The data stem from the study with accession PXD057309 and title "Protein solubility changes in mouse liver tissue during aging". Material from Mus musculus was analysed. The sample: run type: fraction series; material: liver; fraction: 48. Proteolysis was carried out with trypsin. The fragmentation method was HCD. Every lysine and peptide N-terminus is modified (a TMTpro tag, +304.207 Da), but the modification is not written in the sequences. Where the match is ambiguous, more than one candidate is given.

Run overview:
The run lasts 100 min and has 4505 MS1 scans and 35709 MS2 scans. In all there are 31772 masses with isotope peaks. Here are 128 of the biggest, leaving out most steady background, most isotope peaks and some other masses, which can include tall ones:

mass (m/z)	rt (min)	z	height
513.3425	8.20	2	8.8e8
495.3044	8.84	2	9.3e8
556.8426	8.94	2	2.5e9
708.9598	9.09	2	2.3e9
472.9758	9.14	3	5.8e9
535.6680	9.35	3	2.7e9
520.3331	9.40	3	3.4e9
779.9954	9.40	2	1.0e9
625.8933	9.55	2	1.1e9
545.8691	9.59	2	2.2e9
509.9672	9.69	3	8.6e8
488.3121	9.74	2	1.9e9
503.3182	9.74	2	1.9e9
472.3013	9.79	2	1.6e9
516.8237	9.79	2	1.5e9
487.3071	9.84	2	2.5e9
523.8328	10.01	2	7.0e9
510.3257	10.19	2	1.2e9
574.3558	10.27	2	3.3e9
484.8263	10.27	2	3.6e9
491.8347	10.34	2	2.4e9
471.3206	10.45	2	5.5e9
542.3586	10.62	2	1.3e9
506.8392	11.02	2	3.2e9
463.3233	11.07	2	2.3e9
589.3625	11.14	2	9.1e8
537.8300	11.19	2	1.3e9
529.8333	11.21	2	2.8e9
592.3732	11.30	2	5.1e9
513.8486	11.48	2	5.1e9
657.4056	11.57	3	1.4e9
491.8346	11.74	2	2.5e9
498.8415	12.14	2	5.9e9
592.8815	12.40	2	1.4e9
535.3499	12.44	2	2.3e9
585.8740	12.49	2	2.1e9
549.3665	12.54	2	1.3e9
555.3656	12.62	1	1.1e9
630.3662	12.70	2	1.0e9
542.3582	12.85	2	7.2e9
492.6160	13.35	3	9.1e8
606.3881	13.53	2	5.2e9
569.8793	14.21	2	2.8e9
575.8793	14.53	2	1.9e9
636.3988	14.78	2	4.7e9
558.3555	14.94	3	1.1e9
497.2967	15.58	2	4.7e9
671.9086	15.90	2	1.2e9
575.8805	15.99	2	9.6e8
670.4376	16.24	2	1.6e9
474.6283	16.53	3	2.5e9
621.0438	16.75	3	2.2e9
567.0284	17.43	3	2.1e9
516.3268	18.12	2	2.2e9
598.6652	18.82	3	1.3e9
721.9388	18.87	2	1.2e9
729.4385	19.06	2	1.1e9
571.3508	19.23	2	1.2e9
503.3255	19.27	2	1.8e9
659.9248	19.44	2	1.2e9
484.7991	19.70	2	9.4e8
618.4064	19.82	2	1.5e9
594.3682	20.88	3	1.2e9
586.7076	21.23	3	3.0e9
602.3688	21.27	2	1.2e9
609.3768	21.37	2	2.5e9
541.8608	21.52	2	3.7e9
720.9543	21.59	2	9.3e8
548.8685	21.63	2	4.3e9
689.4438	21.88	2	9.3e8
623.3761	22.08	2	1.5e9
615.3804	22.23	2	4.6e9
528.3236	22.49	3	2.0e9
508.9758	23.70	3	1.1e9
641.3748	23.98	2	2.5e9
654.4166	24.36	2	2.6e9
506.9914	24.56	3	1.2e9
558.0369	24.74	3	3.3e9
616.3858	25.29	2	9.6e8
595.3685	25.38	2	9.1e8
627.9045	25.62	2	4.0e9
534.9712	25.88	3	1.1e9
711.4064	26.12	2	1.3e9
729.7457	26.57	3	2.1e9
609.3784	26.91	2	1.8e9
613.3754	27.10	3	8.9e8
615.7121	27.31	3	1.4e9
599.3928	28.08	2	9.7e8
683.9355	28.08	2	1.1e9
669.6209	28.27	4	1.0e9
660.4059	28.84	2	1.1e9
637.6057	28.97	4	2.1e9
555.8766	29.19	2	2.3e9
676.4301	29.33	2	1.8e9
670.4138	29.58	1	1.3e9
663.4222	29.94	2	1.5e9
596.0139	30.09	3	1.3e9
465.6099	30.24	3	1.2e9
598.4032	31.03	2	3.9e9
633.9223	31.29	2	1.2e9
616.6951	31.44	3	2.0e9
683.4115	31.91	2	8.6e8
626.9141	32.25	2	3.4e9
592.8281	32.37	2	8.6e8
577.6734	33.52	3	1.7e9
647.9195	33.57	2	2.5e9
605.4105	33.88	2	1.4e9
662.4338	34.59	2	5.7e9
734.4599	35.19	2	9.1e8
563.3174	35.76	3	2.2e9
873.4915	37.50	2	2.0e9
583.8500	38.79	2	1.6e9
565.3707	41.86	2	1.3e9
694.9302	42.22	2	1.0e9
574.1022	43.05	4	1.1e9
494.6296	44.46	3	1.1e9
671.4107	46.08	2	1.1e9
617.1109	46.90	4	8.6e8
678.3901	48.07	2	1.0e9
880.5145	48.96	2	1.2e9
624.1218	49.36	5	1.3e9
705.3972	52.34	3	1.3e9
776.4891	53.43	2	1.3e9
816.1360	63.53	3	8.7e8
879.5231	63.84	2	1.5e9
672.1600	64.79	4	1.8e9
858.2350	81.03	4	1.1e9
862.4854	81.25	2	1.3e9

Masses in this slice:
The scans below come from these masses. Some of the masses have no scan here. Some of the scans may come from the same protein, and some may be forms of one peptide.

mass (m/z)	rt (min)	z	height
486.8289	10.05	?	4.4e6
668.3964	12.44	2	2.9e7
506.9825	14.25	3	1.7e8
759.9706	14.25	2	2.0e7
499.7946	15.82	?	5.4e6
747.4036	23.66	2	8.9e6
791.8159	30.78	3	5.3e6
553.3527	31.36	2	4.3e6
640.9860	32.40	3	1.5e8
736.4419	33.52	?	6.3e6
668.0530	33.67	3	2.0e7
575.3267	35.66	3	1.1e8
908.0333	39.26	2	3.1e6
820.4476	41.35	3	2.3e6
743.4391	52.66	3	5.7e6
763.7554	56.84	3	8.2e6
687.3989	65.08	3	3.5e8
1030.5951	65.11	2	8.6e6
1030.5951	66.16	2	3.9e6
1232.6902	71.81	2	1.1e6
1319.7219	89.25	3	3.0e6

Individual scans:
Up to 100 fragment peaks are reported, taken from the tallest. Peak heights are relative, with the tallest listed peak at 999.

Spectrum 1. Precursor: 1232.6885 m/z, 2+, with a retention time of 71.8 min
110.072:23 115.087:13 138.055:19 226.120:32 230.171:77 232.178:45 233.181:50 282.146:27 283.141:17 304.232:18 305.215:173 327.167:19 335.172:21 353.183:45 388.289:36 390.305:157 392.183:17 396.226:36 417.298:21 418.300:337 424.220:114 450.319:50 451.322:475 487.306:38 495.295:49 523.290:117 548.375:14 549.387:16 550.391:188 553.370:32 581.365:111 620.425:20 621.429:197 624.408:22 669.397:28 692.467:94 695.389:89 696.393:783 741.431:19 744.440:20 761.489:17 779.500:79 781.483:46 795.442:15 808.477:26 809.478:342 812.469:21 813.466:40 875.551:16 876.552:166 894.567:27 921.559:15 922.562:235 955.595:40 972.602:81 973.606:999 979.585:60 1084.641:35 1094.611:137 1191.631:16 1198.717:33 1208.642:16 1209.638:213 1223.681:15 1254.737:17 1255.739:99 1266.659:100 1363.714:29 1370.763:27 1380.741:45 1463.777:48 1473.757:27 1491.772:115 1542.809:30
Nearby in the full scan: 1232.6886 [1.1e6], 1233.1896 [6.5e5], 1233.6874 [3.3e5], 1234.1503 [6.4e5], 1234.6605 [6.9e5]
Sequence: IYDILGDDGPQPPSAAVK
Posterior probability: 99%
Explained peaks:
ion	m/z
y1	451.322
y2	550.391
y3	621.429
y4	692.467
y5	779.500
y6	876.552
y7	973.606
y9	1198.717
y10	1255.739
y11	1370.763
y13	1542.809
b1	418.300
b2	581.365
b3	696.393
b4	809.478
b5	922.562
b6	979.585
b7	1094.611
b8	1209.638
b9	1266.659
b10	1363.714
b11	1491.772
y5-H2O	761.489
y7-H2O	955.595
y8-NH3	1084.641
b8-H2O	1191.631
b11-H2O	1473.757
a1	390.305
a2	553.370
a4	781.483
a5	894.567
a11	1463.777
prec-H2O²⁺	1223.681
internal-PQ	226.120
internal-PPS	282.146
internal-GPQ	283.141
internal-PSAA	327.167
internal-PPSA	353.183
internal-YDI	392.183
internal-PPSAA	424.220
internal-PPSAAV	523.290
intact tag	305.215

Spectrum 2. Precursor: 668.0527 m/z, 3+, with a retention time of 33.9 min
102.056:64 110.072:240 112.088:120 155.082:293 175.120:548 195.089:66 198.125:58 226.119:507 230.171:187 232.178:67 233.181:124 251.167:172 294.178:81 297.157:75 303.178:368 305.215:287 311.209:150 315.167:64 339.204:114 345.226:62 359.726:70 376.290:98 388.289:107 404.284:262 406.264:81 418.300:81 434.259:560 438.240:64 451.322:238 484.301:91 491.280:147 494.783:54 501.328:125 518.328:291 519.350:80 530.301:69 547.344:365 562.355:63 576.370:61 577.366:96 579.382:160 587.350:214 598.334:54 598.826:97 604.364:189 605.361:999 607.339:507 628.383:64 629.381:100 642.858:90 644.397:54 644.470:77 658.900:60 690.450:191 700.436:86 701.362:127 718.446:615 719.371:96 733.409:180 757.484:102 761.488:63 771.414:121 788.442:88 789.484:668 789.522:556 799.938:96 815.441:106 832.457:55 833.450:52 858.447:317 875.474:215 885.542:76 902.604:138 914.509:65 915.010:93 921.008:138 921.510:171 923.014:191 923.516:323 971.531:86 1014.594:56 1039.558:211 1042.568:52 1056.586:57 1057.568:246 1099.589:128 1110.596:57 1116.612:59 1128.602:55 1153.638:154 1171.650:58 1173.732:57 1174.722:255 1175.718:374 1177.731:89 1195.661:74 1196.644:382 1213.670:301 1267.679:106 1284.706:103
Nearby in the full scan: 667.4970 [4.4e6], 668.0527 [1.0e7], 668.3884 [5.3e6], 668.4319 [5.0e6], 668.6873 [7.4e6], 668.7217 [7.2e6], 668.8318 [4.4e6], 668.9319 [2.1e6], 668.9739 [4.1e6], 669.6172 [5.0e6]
Sequence: VNSLAPGAISGTEGLRR
Posterior probability: 99%
Explained peaks:
ion	m/z
y1	175.120
y4	501.328
y4²⁺	251.167
y7	788.442
y8	875.474
y8²⁺	438.240
y9²⁺	494.783
y10²⁺	530.301
y11	1116.612
y12	1213.670
y12²⁺	607.339
y13	1284.706
y13²⁺	642.858
y16²⁺	799.938
b1	404.284
b2	518.328
b3	605.361
b4	718.446
b5	789.484
b8	1014.594
y4-NH3	484.301
y7-NH3	771.414
y8-NH3	858.447
y9-NH3	971.531
y10-NH3	1042.568
y11-NH3	1099.589
y12-H2O	1195.661
y12-NH3	1196.644
y12-H2O²⁺	598.334
y12-NH3²⁺	598.826
y13-NH3	1267.679
b3-H2O	587.350
b4-H2O	700.436
a1	376.290
a3	577.366
a4	690.450
a5	761.488
internal-PG	155.082
internal-APG	226.119
internal-APGA	297.157
internal-NSL	315.167
internal-LAPG	339.204
imm. E	102.056
imm. R-NH3	112.088
intact tag	305.215

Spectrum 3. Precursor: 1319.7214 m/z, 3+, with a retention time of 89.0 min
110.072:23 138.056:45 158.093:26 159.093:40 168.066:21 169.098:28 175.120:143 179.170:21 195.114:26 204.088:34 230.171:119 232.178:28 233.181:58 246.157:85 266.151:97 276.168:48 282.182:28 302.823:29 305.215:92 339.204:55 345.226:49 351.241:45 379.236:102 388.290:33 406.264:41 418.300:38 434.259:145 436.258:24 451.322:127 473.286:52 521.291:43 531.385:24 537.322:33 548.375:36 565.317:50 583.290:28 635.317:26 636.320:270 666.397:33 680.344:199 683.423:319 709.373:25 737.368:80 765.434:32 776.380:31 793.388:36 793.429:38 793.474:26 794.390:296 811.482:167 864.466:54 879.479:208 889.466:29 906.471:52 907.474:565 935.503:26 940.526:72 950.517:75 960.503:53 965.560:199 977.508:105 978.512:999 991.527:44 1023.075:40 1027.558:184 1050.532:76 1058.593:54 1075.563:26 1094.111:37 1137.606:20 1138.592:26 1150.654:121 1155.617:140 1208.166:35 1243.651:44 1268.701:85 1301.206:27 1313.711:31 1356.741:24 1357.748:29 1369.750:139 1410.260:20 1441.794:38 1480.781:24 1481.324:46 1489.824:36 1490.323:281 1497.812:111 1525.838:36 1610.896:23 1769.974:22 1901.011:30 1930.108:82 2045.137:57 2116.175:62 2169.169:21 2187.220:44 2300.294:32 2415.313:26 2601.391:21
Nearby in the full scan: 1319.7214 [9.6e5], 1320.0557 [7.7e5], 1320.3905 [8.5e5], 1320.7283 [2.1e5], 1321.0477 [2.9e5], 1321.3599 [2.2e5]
Sequence: ESDTGLAPPALWDLAADKQTLQSEQPLQVAR
Posterior probability: 99%
Explained peaks:
ion	m/z
y1	175.120
y2	246.157
y3	345.226
y4	473.286
y6	683.423
y7	811.482
y8	940.526
y9	1027.558
y10	1155.617
y11	1268.701
y12	1369.750
y13	1497.812
y14	1930.108
y14²⁺	965.560
y15	2045.137
y15²⁺	1023.075
y16	2116.175
y16²⁺	1058.593
y17	2187.220
y17²⁺	1094.111
y18	2300.294
y18²⁺	1150.654
y19	2415.313
y19²⁺	1208.166
y20	2601.391
y20²⁺	1301.206
y21²⁺	1357.748
y23²⁺	1441.794
y24²⁺	1490.323
y25²⁺	1525.838
y27²⁺	1610.896
b1	434.259
b2	521.291
b3	636.320
b4	737.368
b5	794.390
b6	907.474
b7	978.512
b8	1075.563
b10	1243.651
b11	1356.741
y1-NH3	158.093
y6-NH3	666.397
y10-H2O	1137.606
y10-NH3	1138.592
y13-NH3	1480.781
y24-H2O²⁺	1481.324
b5-H2O	776.380
b6-H2O	889.466
b7-H2O	960.503
a1	406.264
a4	709.373
a6	879.479
a7	950.517
prec-H2O³⁺	1313.711
internal-AP	169.098
internal-PP	195.114
internal-APP	266.151
internal-LAP	282.182
internal-QPL	339.204
internal-LAPP	379.236
internal-PPALW	565.317
internal-PALWD	583.290
internal-PPALWD	680.344
imm. W	159.093
intact tag	305.215

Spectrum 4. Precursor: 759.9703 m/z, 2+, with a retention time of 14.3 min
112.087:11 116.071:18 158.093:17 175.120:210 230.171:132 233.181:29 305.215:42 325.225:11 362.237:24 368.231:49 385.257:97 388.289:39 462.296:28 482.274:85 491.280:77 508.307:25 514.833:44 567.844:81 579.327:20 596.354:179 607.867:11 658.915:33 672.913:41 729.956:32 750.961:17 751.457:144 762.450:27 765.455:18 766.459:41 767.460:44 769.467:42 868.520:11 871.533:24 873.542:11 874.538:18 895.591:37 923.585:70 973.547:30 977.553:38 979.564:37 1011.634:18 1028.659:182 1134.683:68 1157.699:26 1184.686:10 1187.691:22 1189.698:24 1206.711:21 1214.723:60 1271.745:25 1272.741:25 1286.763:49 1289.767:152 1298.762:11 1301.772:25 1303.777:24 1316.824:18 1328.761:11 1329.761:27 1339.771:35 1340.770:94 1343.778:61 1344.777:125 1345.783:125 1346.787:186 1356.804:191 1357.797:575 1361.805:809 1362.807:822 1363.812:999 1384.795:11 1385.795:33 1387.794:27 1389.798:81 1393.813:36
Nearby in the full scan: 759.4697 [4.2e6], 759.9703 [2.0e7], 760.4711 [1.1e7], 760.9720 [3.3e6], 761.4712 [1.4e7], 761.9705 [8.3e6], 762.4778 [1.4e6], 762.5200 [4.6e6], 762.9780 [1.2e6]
Sequence: GEKPNPLR
Posterior probability: 99%
Explained peaks:
ion	m/z
y1	175.120
y3	385.257
y5	596.354
y6	1028.659
y6²⁺	514.833
y7	1157.699
b1	362.237
b2	491.280
b3	923.585
b5	1134.683
b5²⁺	567.844
b7²⁺	672.913
y1-NH3	158.093
y3-NH3	368.231
y4-NH3	482.274
y5-NH3	579.327
y6-NH3	1011.634
a3	895.591
prec-H2O²⁺	750.961
prec-NH3²⁺	751.457
imm. R-NH3	112.087
intact tag	305.215

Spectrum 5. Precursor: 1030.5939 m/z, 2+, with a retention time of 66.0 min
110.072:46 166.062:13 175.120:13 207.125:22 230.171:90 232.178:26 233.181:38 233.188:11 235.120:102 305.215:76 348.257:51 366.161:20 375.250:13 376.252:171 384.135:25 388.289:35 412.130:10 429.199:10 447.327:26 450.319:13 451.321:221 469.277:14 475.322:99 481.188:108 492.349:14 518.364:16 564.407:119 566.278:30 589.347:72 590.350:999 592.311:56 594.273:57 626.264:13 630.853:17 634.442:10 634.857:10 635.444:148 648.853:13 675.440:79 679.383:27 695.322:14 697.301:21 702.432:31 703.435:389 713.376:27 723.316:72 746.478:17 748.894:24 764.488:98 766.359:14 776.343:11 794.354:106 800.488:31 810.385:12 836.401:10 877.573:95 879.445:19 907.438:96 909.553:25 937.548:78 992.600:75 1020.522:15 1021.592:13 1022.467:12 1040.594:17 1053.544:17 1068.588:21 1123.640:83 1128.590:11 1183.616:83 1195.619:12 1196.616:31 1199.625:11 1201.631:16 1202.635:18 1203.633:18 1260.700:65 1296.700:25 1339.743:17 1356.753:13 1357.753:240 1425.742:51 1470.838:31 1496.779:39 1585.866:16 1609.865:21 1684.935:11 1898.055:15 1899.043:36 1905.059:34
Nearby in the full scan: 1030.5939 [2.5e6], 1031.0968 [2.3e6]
Sequence: AVDIPHMDIEALK
Posterior probability: 99%
Explained peaks:
ion	m/z
y1	451.321
y2	564.407
y3	635.444
y4	764.488
y5	877.573
y6	992.600
y7	1123.640
y8	1260.700
y8²⁺	630.853
y9	1357.753
y9²⁺	679.383
y10	1470.838
y11	1585.866
y12	1684.935
b1	376.252
b2	475.322
b3	590.350
b4	703.435
b5	800.488
b6	937.548
b6²⁺	469.277
b7	1068.588
b8	1183.616
b8²⁺	592.311
b9	1296.700
b9²⁺	648.853
b10	1425.742
b10²⁺	713.376
b11	1496.779
b11²⁺	748.894
b12	1609.865
y4-H2O	746.478
y9-H2O	1339.743
a1	348.257
a2	447.327
a4	675.440
a6	909.553
a7	1040.594
prec-H2O²⁺	1021.592
internal-PH-CO	207.125
internal-PH	235.120
internal-PHM	366.161
internal-HMD	384.135
internal-DIEA	429.199
internal-PHMD	481.188
internal-PHMDI	594.273
internal-PHMDIE	723.316
imm. H	110.072
intact tag	305.215

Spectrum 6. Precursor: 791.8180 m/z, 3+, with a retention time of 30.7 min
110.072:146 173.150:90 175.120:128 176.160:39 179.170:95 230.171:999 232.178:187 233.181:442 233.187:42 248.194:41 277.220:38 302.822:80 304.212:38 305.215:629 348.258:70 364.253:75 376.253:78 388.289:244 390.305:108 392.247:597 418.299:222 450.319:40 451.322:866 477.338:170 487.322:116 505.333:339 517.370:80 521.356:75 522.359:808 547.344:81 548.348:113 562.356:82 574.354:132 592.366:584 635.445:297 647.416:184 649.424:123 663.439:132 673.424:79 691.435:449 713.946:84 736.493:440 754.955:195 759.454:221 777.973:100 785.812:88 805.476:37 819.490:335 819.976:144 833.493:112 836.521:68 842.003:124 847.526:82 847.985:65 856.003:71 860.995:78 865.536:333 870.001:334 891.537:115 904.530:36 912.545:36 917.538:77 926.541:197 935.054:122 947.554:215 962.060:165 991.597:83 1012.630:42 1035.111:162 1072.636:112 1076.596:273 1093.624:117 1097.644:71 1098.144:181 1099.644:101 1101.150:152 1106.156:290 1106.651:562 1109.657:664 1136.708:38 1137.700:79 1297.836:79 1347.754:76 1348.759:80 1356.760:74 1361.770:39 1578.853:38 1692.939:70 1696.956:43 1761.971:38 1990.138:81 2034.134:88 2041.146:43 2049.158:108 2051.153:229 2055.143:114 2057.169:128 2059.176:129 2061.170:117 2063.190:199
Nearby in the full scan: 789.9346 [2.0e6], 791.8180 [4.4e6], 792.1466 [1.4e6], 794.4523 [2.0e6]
Sequence: SISVQQEKETIAK
Posterior probability: 99%
Explained peaks:
ion	m/z
y1	451.322
y2	522.359
y3	635.445
y4	736.493
y5	865.536
y6	1297.836
y6²⁺	649.424
y7²⁺	713.946
y8²⁺	777.973
y9²⁺	842.003
y10²⁺	891.537
y11²⁺	935.054
y12²⁺	991.597
b1	392.247
b2	505.333
b3	592.366
b4	691.435
b5	819.490
b6	947.554
b7	1076.596
b8²⁺	754.955
b10²⁺	870.001
b11²⁺	926.541
b12²⁺	962.060
y5-H2O	847.526
y9-NH3²⁺	833.493
b2-H2O	487.322
b3-H2O	574.354
b4-H2O	673.424
b10-H2O²⁺	860.995
b11-H2O²⁺	917.538
a1	364.253
a2	477.338
a4	663.439
prec-H2O³⁺	785.812
internal-EK	562.356
intact tag	305.215

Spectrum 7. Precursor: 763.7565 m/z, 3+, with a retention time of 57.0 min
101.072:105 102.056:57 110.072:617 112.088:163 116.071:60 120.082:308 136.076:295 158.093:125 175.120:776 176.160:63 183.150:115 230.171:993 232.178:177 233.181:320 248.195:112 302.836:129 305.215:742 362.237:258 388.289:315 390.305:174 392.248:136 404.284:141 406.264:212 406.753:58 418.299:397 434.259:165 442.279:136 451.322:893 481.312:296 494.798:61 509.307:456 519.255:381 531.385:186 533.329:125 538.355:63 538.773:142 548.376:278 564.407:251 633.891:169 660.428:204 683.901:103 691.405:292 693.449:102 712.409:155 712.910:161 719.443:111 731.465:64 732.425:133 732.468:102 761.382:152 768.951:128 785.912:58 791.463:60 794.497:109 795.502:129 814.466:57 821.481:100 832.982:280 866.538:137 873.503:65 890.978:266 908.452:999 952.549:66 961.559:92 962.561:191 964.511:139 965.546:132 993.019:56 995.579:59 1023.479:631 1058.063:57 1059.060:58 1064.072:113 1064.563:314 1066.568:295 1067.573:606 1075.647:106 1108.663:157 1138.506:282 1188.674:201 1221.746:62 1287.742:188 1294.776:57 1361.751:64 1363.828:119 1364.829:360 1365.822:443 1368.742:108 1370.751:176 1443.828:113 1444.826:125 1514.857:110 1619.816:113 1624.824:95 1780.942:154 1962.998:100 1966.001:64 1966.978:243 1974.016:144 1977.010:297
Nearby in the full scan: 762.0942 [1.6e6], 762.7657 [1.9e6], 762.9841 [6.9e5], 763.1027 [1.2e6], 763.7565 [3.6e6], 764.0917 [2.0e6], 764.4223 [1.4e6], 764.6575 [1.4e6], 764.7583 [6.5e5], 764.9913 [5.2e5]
Sequence: GFPIKDDFLEQSER
Posterior probability: 99%
Explained peaks:
ion	m/z
y1	175.120
y4	519.255
y6	761.382
y7	908.452
y8	1023.479
y9	1138.506
y10²⁺	785.912
y12	1780.942
y12²⁺	890.978
y13²⁺	964.511
b1	362.237
b2	509.307
b4	719.443
b6²⁺	633.891
b7²⁺	691.405
b9²⁺	821.481
b13²⁺	1058.063
y1-NH3	158.093
a2	481.312
internal-PIKDD	873.503
imm. Q	101.072
imm. E	102.056
imm. R-NH3	112.088
imm. F	120.082
intact tag	305.215

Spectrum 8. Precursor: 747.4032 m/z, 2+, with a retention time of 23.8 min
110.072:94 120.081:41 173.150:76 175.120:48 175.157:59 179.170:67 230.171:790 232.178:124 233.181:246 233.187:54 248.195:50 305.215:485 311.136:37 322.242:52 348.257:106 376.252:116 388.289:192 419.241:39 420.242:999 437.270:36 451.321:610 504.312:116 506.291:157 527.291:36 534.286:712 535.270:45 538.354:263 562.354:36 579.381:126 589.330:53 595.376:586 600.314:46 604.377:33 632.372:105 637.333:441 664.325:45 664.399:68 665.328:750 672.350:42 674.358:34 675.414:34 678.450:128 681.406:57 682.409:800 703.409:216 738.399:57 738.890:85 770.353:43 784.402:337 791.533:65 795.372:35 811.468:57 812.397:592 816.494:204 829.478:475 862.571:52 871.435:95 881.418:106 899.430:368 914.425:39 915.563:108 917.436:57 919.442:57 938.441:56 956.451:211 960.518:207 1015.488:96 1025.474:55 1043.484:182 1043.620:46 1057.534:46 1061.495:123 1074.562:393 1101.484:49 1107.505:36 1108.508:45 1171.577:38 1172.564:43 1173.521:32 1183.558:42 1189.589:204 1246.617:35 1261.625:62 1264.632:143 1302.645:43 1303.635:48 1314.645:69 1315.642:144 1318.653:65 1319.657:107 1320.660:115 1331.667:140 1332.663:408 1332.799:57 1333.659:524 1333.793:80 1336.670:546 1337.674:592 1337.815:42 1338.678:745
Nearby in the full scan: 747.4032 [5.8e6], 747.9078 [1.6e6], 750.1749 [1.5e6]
Sequence: DNMFSGSK
Posterior probability: 99%
Explained peaks:
ion	m/z
y1	451.321
y2	538.354
y3	595.376
y4	682.409
y5	829.478
y6	960.518
y7	1074.562
b1	420.242
b2	534.286
b3	665.328
b4	812.397
b5	899.430
b6	956.451
b7	1043.484
y4-H2O	664.399
y5-H2O	811.468
y7-NH3	1057.534
b4-NH3	795.372
b5-H2O	881.418
b6-H2O	938.441
b7-H2O	1025.474
a2	506.291
a3	637.333
a4	784.402
a5	871.435
a7	1015.488
prec-H2O²⁺	738.399
prec-NH3²⁺	738.890
imm. F	120.081
intact tag	305.215

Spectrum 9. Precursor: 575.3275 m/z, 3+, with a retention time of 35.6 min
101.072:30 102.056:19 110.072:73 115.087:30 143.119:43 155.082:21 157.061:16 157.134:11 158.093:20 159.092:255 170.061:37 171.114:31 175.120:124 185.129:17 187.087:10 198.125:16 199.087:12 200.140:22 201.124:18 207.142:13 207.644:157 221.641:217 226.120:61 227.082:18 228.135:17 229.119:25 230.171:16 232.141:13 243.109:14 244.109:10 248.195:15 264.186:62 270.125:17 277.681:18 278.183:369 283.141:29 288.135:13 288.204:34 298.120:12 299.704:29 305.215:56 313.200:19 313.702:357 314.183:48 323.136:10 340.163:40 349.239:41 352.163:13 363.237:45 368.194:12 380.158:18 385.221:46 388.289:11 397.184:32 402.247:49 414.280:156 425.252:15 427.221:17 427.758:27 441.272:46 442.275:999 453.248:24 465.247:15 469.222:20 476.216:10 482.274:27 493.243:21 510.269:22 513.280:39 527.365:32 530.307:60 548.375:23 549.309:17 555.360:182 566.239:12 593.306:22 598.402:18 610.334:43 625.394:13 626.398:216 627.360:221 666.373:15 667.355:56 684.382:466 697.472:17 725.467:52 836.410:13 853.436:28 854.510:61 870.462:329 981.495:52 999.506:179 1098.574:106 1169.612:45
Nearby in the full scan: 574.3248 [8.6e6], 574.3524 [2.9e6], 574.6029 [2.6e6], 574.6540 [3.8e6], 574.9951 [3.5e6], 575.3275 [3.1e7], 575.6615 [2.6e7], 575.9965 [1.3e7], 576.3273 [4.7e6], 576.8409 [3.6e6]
Sequence: HLAVEWGPQNIR
Posterior probability: 99%
Explained peaks:
ion	m/z
y1	175.120
y2	288.204
y3	402.247
y4	530.307
y5	627.360
y5²⁺	314.183
y6	684.382
y7	870.462
y8	999.506
y9	1098.574
y10	1169.612
b1	442.275
b1²⁺	221.641
b2	555.360
b2²⁺	278.183
b3	626.398
b3²⁺	313.702
b4	725.467
b4²⁺	363.237
b5	854.510
b5²⁺	427.758
b7²⁺	549.309
y1-NH3	158.093
y3-NH3	385.221
y4-NH3	513.280
y5-NH3	610.334
y6-NH3	667.355
y7-NH3	853.436
y7-NH3²⁺	427.221
y8-H2O	981.495
a1	414.280
a2	527.365
a3	598.402
a4	697.472
internal-AV-CO	143.119
internal-GP	155.082
internal-LA-CO	157.134
internal-AV	171.114
internal-LA	185.129
internal-PQ-CO	198.125
internal-NI-CO	200.140
internal-VE-CO	201.124
internal-PQ	226.120
internal-NI	228.135
internal-VE	229.119
internal-QN	243.109
internal-WG	244.109
internal-GPQ	283.141
internal-PQN	340.163
internal-GPQN	397.184
internal-PQNI	453.248
internal-WGPQ	469.222
imm. Q	101.072
imm. E	102.056
imm. H	110.072
imm. W	159.092
intact tag	305.215

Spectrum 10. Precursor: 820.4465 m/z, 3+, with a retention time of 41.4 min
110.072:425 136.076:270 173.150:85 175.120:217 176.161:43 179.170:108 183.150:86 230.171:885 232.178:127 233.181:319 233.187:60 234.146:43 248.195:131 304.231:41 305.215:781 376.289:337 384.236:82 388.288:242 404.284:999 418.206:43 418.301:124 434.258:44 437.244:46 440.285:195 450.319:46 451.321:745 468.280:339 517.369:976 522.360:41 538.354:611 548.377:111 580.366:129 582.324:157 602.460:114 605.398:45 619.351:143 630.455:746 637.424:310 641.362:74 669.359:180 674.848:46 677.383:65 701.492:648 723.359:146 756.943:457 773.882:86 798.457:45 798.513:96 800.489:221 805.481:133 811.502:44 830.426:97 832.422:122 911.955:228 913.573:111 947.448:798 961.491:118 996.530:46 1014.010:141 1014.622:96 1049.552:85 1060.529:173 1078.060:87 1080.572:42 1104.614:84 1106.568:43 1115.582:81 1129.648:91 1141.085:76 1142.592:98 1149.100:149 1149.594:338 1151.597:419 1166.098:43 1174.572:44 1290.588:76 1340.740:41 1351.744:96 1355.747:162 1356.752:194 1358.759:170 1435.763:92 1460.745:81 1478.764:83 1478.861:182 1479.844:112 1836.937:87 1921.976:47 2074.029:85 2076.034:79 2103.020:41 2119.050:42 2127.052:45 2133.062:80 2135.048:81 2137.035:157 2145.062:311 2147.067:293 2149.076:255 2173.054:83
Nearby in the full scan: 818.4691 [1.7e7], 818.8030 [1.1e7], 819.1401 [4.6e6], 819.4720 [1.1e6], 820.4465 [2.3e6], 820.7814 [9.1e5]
Sequence: YNSYDINRDTLYVSK
Posterior probability: 99%
Explained peaks:
ion	m/z
y1	451.321
y2	538.354
y3	637.424
y4	800.489
y5	913.573
y6	1014.622
y7	1129.648
y10²⁺	756.943
y14²⁺	996.530
b1	468.280
b2	582.324
b3	669.359
b4	832.422
b5	947.448
b6	1060.529
b7	1174.572
b9²⁺	723.359
b10²⁺	773.882
b11²⁺	830.426
b12²⁺	911.955
b13	1921.976
b13²⁺	961.491
a1	440.285
a3	641.362
internal-INR	384.236
imm. Y	136.076
intact tag	305.215

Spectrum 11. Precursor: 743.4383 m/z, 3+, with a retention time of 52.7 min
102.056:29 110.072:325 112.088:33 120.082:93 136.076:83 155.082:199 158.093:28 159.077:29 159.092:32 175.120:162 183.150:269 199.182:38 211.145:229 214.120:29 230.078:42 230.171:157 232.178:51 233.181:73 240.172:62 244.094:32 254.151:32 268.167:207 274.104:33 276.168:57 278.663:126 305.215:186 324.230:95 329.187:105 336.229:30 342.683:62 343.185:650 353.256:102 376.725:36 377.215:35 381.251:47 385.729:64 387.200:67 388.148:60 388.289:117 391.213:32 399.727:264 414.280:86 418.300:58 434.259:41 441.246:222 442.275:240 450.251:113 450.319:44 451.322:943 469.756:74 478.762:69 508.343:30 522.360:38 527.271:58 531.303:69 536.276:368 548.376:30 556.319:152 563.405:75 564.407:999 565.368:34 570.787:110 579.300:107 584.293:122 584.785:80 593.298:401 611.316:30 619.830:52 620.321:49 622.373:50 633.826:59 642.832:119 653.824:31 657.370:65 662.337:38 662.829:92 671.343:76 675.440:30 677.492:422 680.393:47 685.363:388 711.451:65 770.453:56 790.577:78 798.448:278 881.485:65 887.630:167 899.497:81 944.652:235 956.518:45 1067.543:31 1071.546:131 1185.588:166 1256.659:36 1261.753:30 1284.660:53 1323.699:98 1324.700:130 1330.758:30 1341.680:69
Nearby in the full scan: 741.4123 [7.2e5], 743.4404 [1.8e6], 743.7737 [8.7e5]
Sequence: HNELTGDNVGPLILK
Posterior probability: 99%
Explained peaks:
ion	m/z
y1	451.322
y2	564.407
y3	677.492
y4	790.577
y5	887.630
y6	944.652
y7²⁺	522.360
b1	442.275
b2	556.319
b2²⁺	278.663
b3	685.363
b3²⁺	343.185
b4	798.448
b4²⁺	399.727
b5	899.497
b5²⁺	450.251
b6	956.518
b6²⁺	478.762
b7	1071.546
b7²⁺	536.276
b8	1185.588
b8²⁺	593.298
b9	1284.660
b9²⁺	642.832
b10	1341.680
b10²⁺	671.343
b4-NH3²⁺	391.213
b5-H2O	881.485
b5-H2O²⁺	441.246
b6-H2O²⁺	469.756
b7-H2O²⁺	527.271
b8-H2O²⁺	584.293
b8-NH3²⁺	584.785
b9-H2O²⁺	633.826
b10-H2O²⁺	662.337
b10-NH3²⁺	662.829
a1	414.280
a3	657.370
a4	770.453
a9	1256.659
internal-GP	155.082
internal-TG	159.077
internal-PL-CO	183.150
internal-PL	211.145
internal-NV	214.120
internal-DN	230.078
internal-NE	244.094
internal-VGP	254.151
internal-GPL	268.167
internal-TGD	274.104
internal-PLI	324.230
internal-GPLI	381.251
internal-TGDN	388.148
imm. E	102.056
imm. H	110.072
intact tag	305.215

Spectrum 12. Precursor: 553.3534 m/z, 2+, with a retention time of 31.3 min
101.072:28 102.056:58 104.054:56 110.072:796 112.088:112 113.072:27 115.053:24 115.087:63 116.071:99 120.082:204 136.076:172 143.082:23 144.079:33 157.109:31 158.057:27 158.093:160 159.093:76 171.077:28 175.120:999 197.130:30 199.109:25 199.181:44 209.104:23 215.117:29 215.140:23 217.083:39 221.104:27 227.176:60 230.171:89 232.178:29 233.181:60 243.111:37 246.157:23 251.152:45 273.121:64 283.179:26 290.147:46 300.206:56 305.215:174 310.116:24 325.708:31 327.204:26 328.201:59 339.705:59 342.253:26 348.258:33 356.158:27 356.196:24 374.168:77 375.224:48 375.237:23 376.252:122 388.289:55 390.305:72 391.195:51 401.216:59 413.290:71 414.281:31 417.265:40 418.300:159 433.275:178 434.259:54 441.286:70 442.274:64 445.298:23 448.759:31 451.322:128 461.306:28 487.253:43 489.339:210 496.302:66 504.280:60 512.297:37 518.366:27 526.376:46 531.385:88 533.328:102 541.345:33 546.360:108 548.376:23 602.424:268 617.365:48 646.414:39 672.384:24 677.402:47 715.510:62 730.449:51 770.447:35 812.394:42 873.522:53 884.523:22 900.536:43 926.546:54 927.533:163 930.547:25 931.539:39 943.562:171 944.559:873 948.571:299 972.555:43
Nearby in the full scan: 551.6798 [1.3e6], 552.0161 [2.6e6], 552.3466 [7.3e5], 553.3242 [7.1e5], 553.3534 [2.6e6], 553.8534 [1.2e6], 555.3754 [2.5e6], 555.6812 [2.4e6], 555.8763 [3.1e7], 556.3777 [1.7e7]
Sequence: ALLLTDR
Posterior probability: 99%
Explained peaks:
ion	m/z
y1	175.120
y2	290.147
y3	391.195
y4	504.280
y5	617.365
y6	730.449
b1	376.252
b2	489.339
b3	602.424
b4	715.510
y1-H2O	157.109
y1-NH3	158.093
y2-NH3	273.121
y3-NH3	374.168
y4-NH3	487.253
a1	348.258
imm. R-NH3	112.088
intact tag	305.215

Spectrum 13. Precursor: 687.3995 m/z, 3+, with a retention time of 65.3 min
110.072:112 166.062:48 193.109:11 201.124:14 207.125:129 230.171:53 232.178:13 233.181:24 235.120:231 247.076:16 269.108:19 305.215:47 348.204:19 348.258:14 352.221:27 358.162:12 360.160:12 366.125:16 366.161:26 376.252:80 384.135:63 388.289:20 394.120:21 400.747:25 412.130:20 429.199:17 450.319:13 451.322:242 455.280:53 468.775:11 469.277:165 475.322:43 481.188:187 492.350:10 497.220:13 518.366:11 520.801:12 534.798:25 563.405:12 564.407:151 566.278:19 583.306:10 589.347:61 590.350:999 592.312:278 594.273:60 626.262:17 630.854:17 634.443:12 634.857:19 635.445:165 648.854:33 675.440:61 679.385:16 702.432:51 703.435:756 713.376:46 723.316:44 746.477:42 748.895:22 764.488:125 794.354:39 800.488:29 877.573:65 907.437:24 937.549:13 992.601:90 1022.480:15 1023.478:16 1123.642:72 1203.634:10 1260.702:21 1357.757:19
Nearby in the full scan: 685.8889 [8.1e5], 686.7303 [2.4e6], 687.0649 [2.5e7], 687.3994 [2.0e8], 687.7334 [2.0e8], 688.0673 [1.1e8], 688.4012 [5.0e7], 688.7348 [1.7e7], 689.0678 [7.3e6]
The same neutral mass as scan 5, at another charge. Shared peaks include that scan's y4, y5, y6, y7, y8, y8²⁺, y9 and y9²⁺.
Sequence: AVDIPHMDIEALK
Posterior probability: 99%
Explained peaks:
ion	m/z
y1	451.322
y2	564.407
y3	635.445
y4	764.488
y5	877.573
y6	992.601
y7	1123.642
y8	1260.702
y8²⁺	630.854
y9	1357.757
y9²⁺	679.385
b1	376.252
b2	475.322
b3	590.350
b4	703.435
b5	800.488
b6	937.549
b6²⁺	469.277
b7²⁺	534.798
b8²⁺	592.312
b9²⁺	648.854
b10²⁺	713.376
b11²⁺	748.895
y4-H2O	746.477
b8-H2O²⁺	583.306
a1	348.258
a4	675.440
internal-PH-CO	207.125
internal-PH	235.120
internal-MD	247.076
internal-HM	269.108
internal-IPH	348.204
internal-DIE	358.162
internal-MDI	360.160
internal-PHM	366.161
internal-HMD	384.135
internal-DIEA	429.199
internal-PHMD	481.188
internal-HMDI	497.220
internal-PHMDI	594.273
internal-PHMDIE	723.316
imm. H	110.072
intact tag	305.215

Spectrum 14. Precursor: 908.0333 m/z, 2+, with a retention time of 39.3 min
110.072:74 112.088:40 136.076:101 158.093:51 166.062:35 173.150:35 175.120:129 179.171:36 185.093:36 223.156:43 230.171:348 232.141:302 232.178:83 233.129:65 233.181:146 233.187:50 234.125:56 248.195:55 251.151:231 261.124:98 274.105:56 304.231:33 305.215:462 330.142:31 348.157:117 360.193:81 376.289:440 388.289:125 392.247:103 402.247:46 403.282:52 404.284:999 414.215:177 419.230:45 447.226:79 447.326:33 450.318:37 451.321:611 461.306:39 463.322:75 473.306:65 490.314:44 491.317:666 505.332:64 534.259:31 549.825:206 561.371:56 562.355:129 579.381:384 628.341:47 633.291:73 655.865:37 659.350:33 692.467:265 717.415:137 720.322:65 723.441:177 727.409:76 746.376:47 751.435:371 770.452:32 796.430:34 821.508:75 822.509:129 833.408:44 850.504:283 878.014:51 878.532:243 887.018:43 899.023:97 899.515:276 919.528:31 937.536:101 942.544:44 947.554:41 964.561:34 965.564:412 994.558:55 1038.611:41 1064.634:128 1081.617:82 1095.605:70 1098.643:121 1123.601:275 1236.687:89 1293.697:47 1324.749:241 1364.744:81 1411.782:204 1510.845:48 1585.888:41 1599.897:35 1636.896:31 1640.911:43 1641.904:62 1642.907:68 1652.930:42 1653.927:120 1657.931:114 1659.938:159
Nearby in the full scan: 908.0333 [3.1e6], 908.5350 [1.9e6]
Sequence: VSPYVSGEIQK
Posterior probability: 99%
Explained peaks:
ion	m/z
y1	451.321
y2	579.381
y3	692.467
y4	821.508
y5	878.532
y6	965.564
y7	1064.634
y9	1324.749
y10	1411.782
b1	404.284
b2	491.317
b4	751.435
b5	850.504
b6	937.536
b7	994.558
b8	1123.601
b9	1236.687
b10	1364.744
y2-H2O	561.371
y2-NH3	562.355
y6-H2O	947.554
b2-H2O	473.306
b6-H2O	919.528
a1	376.289
a2	463.322
a4	723.441
a5	822.509
a8	1095.605
prec-H2O²⁺	899.023
prec-NH3²⁺	899.515
internal-SP	185.093
internal-PY-CO	233.129
internal-PY	261.124
internal-SGE	274.105
internal-SPY	348.157
internal-PYV	360.193
internal-SPYV	447.226
internal-PYVSGE	633.291
imm. Y	136.076
intact tag	305.215

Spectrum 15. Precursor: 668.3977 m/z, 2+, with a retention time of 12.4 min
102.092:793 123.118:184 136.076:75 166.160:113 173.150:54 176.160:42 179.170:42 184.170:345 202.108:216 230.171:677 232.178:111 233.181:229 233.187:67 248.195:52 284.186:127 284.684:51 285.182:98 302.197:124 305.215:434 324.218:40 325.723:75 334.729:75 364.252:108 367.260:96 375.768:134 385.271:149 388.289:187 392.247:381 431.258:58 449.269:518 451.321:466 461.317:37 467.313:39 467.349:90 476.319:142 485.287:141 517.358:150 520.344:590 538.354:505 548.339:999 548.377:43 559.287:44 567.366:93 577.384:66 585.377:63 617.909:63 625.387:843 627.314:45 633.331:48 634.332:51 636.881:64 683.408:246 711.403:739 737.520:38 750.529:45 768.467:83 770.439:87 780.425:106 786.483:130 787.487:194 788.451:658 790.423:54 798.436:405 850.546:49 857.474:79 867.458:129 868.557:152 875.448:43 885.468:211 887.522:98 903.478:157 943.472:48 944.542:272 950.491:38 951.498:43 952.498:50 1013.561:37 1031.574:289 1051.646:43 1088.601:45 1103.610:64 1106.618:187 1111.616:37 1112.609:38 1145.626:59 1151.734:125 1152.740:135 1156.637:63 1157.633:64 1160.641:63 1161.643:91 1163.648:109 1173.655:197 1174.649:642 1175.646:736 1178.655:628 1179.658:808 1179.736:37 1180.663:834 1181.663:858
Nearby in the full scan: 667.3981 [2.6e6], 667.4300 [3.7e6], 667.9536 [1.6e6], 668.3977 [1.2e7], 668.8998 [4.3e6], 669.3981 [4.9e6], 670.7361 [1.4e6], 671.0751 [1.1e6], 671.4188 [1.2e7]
Sequence: SGVYSSK
Posterior probability: 99%
Explained peaks:
ion	m/z
y1	451.321
y2	538.354
y3	625.387
y4	788.451
y5	887.522
y6	944.542
b1	392.247
b2	449.269
b3	548.339
b4	711.403
b5	798.436
b6	885.468
y4-H2O	770.439
b2-H2O	431.258
b5-H2O	780.425
b6-H2O	867.458
a1	364.252
a3	520.344
a4	683.408
a6	857.474
imm. Y	136.076
intact tag	305.215

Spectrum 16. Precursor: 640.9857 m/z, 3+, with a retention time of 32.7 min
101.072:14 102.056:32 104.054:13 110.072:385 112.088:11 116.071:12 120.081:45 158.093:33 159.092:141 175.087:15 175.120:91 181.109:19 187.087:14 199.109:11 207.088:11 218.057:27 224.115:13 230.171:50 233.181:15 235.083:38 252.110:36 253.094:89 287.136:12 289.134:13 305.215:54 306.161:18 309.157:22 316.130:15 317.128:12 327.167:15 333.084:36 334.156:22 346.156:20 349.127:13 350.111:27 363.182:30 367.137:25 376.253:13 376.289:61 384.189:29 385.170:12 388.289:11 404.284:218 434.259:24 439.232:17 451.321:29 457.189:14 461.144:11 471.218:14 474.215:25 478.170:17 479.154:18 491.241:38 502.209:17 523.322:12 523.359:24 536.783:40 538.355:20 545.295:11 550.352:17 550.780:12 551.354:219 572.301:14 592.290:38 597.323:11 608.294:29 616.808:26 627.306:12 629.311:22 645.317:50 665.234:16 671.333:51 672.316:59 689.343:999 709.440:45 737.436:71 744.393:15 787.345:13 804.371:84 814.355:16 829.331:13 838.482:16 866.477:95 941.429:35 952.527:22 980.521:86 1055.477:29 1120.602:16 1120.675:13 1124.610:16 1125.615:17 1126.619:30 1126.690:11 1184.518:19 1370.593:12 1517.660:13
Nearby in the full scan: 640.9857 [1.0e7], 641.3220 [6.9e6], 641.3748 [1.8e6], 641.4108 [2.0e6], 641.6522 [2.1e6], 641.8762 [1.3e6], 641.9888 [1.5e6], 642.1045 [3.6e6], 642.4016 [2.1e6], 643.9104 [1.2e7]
Sequence: VFWENHDPTQGMR
Posterior probability: 99%
Explained peaks:
ion	m/z
y1	175.120
y2	306.161
y3	363.182
y4	491.241
y5	592.290
y6	689.343
y7	804.371
y8	941.429
y8²⁺	471.218
y9	1055.477
y10	1184.518
y11	1370.593
y12	1517.660
b1	404.284
b2	551.354
b3	737.436
b4	866.477
b5	980.521
b7²⁺	616.808
y1-NH3	158.093
y2-NH3	289.134
y3-NH3	346.156
y4-NH3	474.215
y6-H2O	671.333
y6-NH3	672.316
y7-NH3	787.345
b6-NH3²⁺	550.780
b7-NH3²⁺	608.294
a1	376.289
a2	523.359
a3	709.440
a4	838.482
a5	952.527
internal-PT	199.109
internal-NH-CO	224.115
internal-NH	252.110
internal-HD	253.094
internal-TQG	287.136
internal-PTQ-H2O	309.157
internal-WE	316.130
internal-QGM	317.128
internal-PTQ	327.167
internal-FW	334.156
internal-NHD	367.137
internal-PTQG	384.189
imm. Q	101.072
imm. E	102.056
imm. M	104.054
imm. H	110.072
imm. R-NH3	112.088
imm. F	120.081
imm. W	159.092
intact tag	305.215

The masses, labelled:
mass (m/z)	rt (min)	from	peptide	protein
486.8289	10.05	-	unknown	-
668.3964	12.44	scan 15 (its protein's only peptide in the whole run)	SGVYSSK	Ctsh (rests on one peptide)
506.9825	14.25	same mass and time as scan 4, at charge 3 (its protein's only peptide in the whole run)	GEKPNPLR	Pafah1b2 (rests on one peptide)
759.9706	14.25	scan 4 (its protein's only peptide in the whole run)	GEKPNPLR	Pafah1b2 (rests on one peptide)
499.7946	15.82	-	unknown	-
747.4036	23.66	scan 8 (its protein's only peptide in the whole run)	DNMFSGSK	Gpi (rests on one peptide)
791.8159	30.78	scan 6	SISVQQEKETIAK	Atp5pb
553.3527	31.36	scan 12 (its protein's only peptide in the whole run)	ALLLTDR	Myo1g (rests on one peptide)
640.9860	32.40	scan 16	VFWENHDPTQGMR	Msra
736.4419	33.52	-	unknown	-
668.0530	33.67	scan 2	VNSLAPGAISGTEGLRR	Decr2
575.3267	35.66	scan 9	HLAVEWGPQNIR	Decr2
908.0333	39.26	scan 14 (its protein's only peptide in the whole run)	VSPYVSGEIQK	Ifi35 (rests on one peptide)
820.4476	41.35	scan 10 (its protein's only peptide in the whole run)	YNSYDINRDTLYVSK	Dennd5b (rests on one peptide)
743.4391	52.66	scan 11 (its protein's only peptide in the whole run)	HNELTGDNVGPLILK	Cisd2 (rests on one peptide)
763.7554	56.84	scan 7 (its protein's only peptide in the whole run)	GFPIKDDFLEQSER	Serpinf2 (rests on one peptide)
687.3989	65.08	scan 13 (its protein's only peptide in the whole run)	AVDIPHMDIEALK	Rpl10a (rests on one peptide)
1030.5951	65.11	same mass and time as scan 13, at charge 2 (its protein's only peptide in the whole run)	AVDIPHMDIEALK	Rpl10a (rests on one peptide)
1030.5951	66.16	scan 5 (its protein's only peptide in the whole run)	AVDIPHMDIEALK	Rpl10a (rests on one peptide)
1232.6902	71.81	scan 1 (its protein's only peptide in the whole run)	IYDILGDDGPQPPSAAVK	Erbin (rests on one peptide)
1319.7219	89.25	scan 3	ESDTGLAPPALWDLAADKQTLQSEQPLQVAR	Psmc2

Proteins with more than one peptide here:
- Scans 2 and 9: 2 peptides of Peroxisomal 2,4-dienoyl-CoA reductase [(3E)-enoyl-CoA-producing] (Decr2, Q9WV68). These scans cover residues 191-219 of its 292 residues.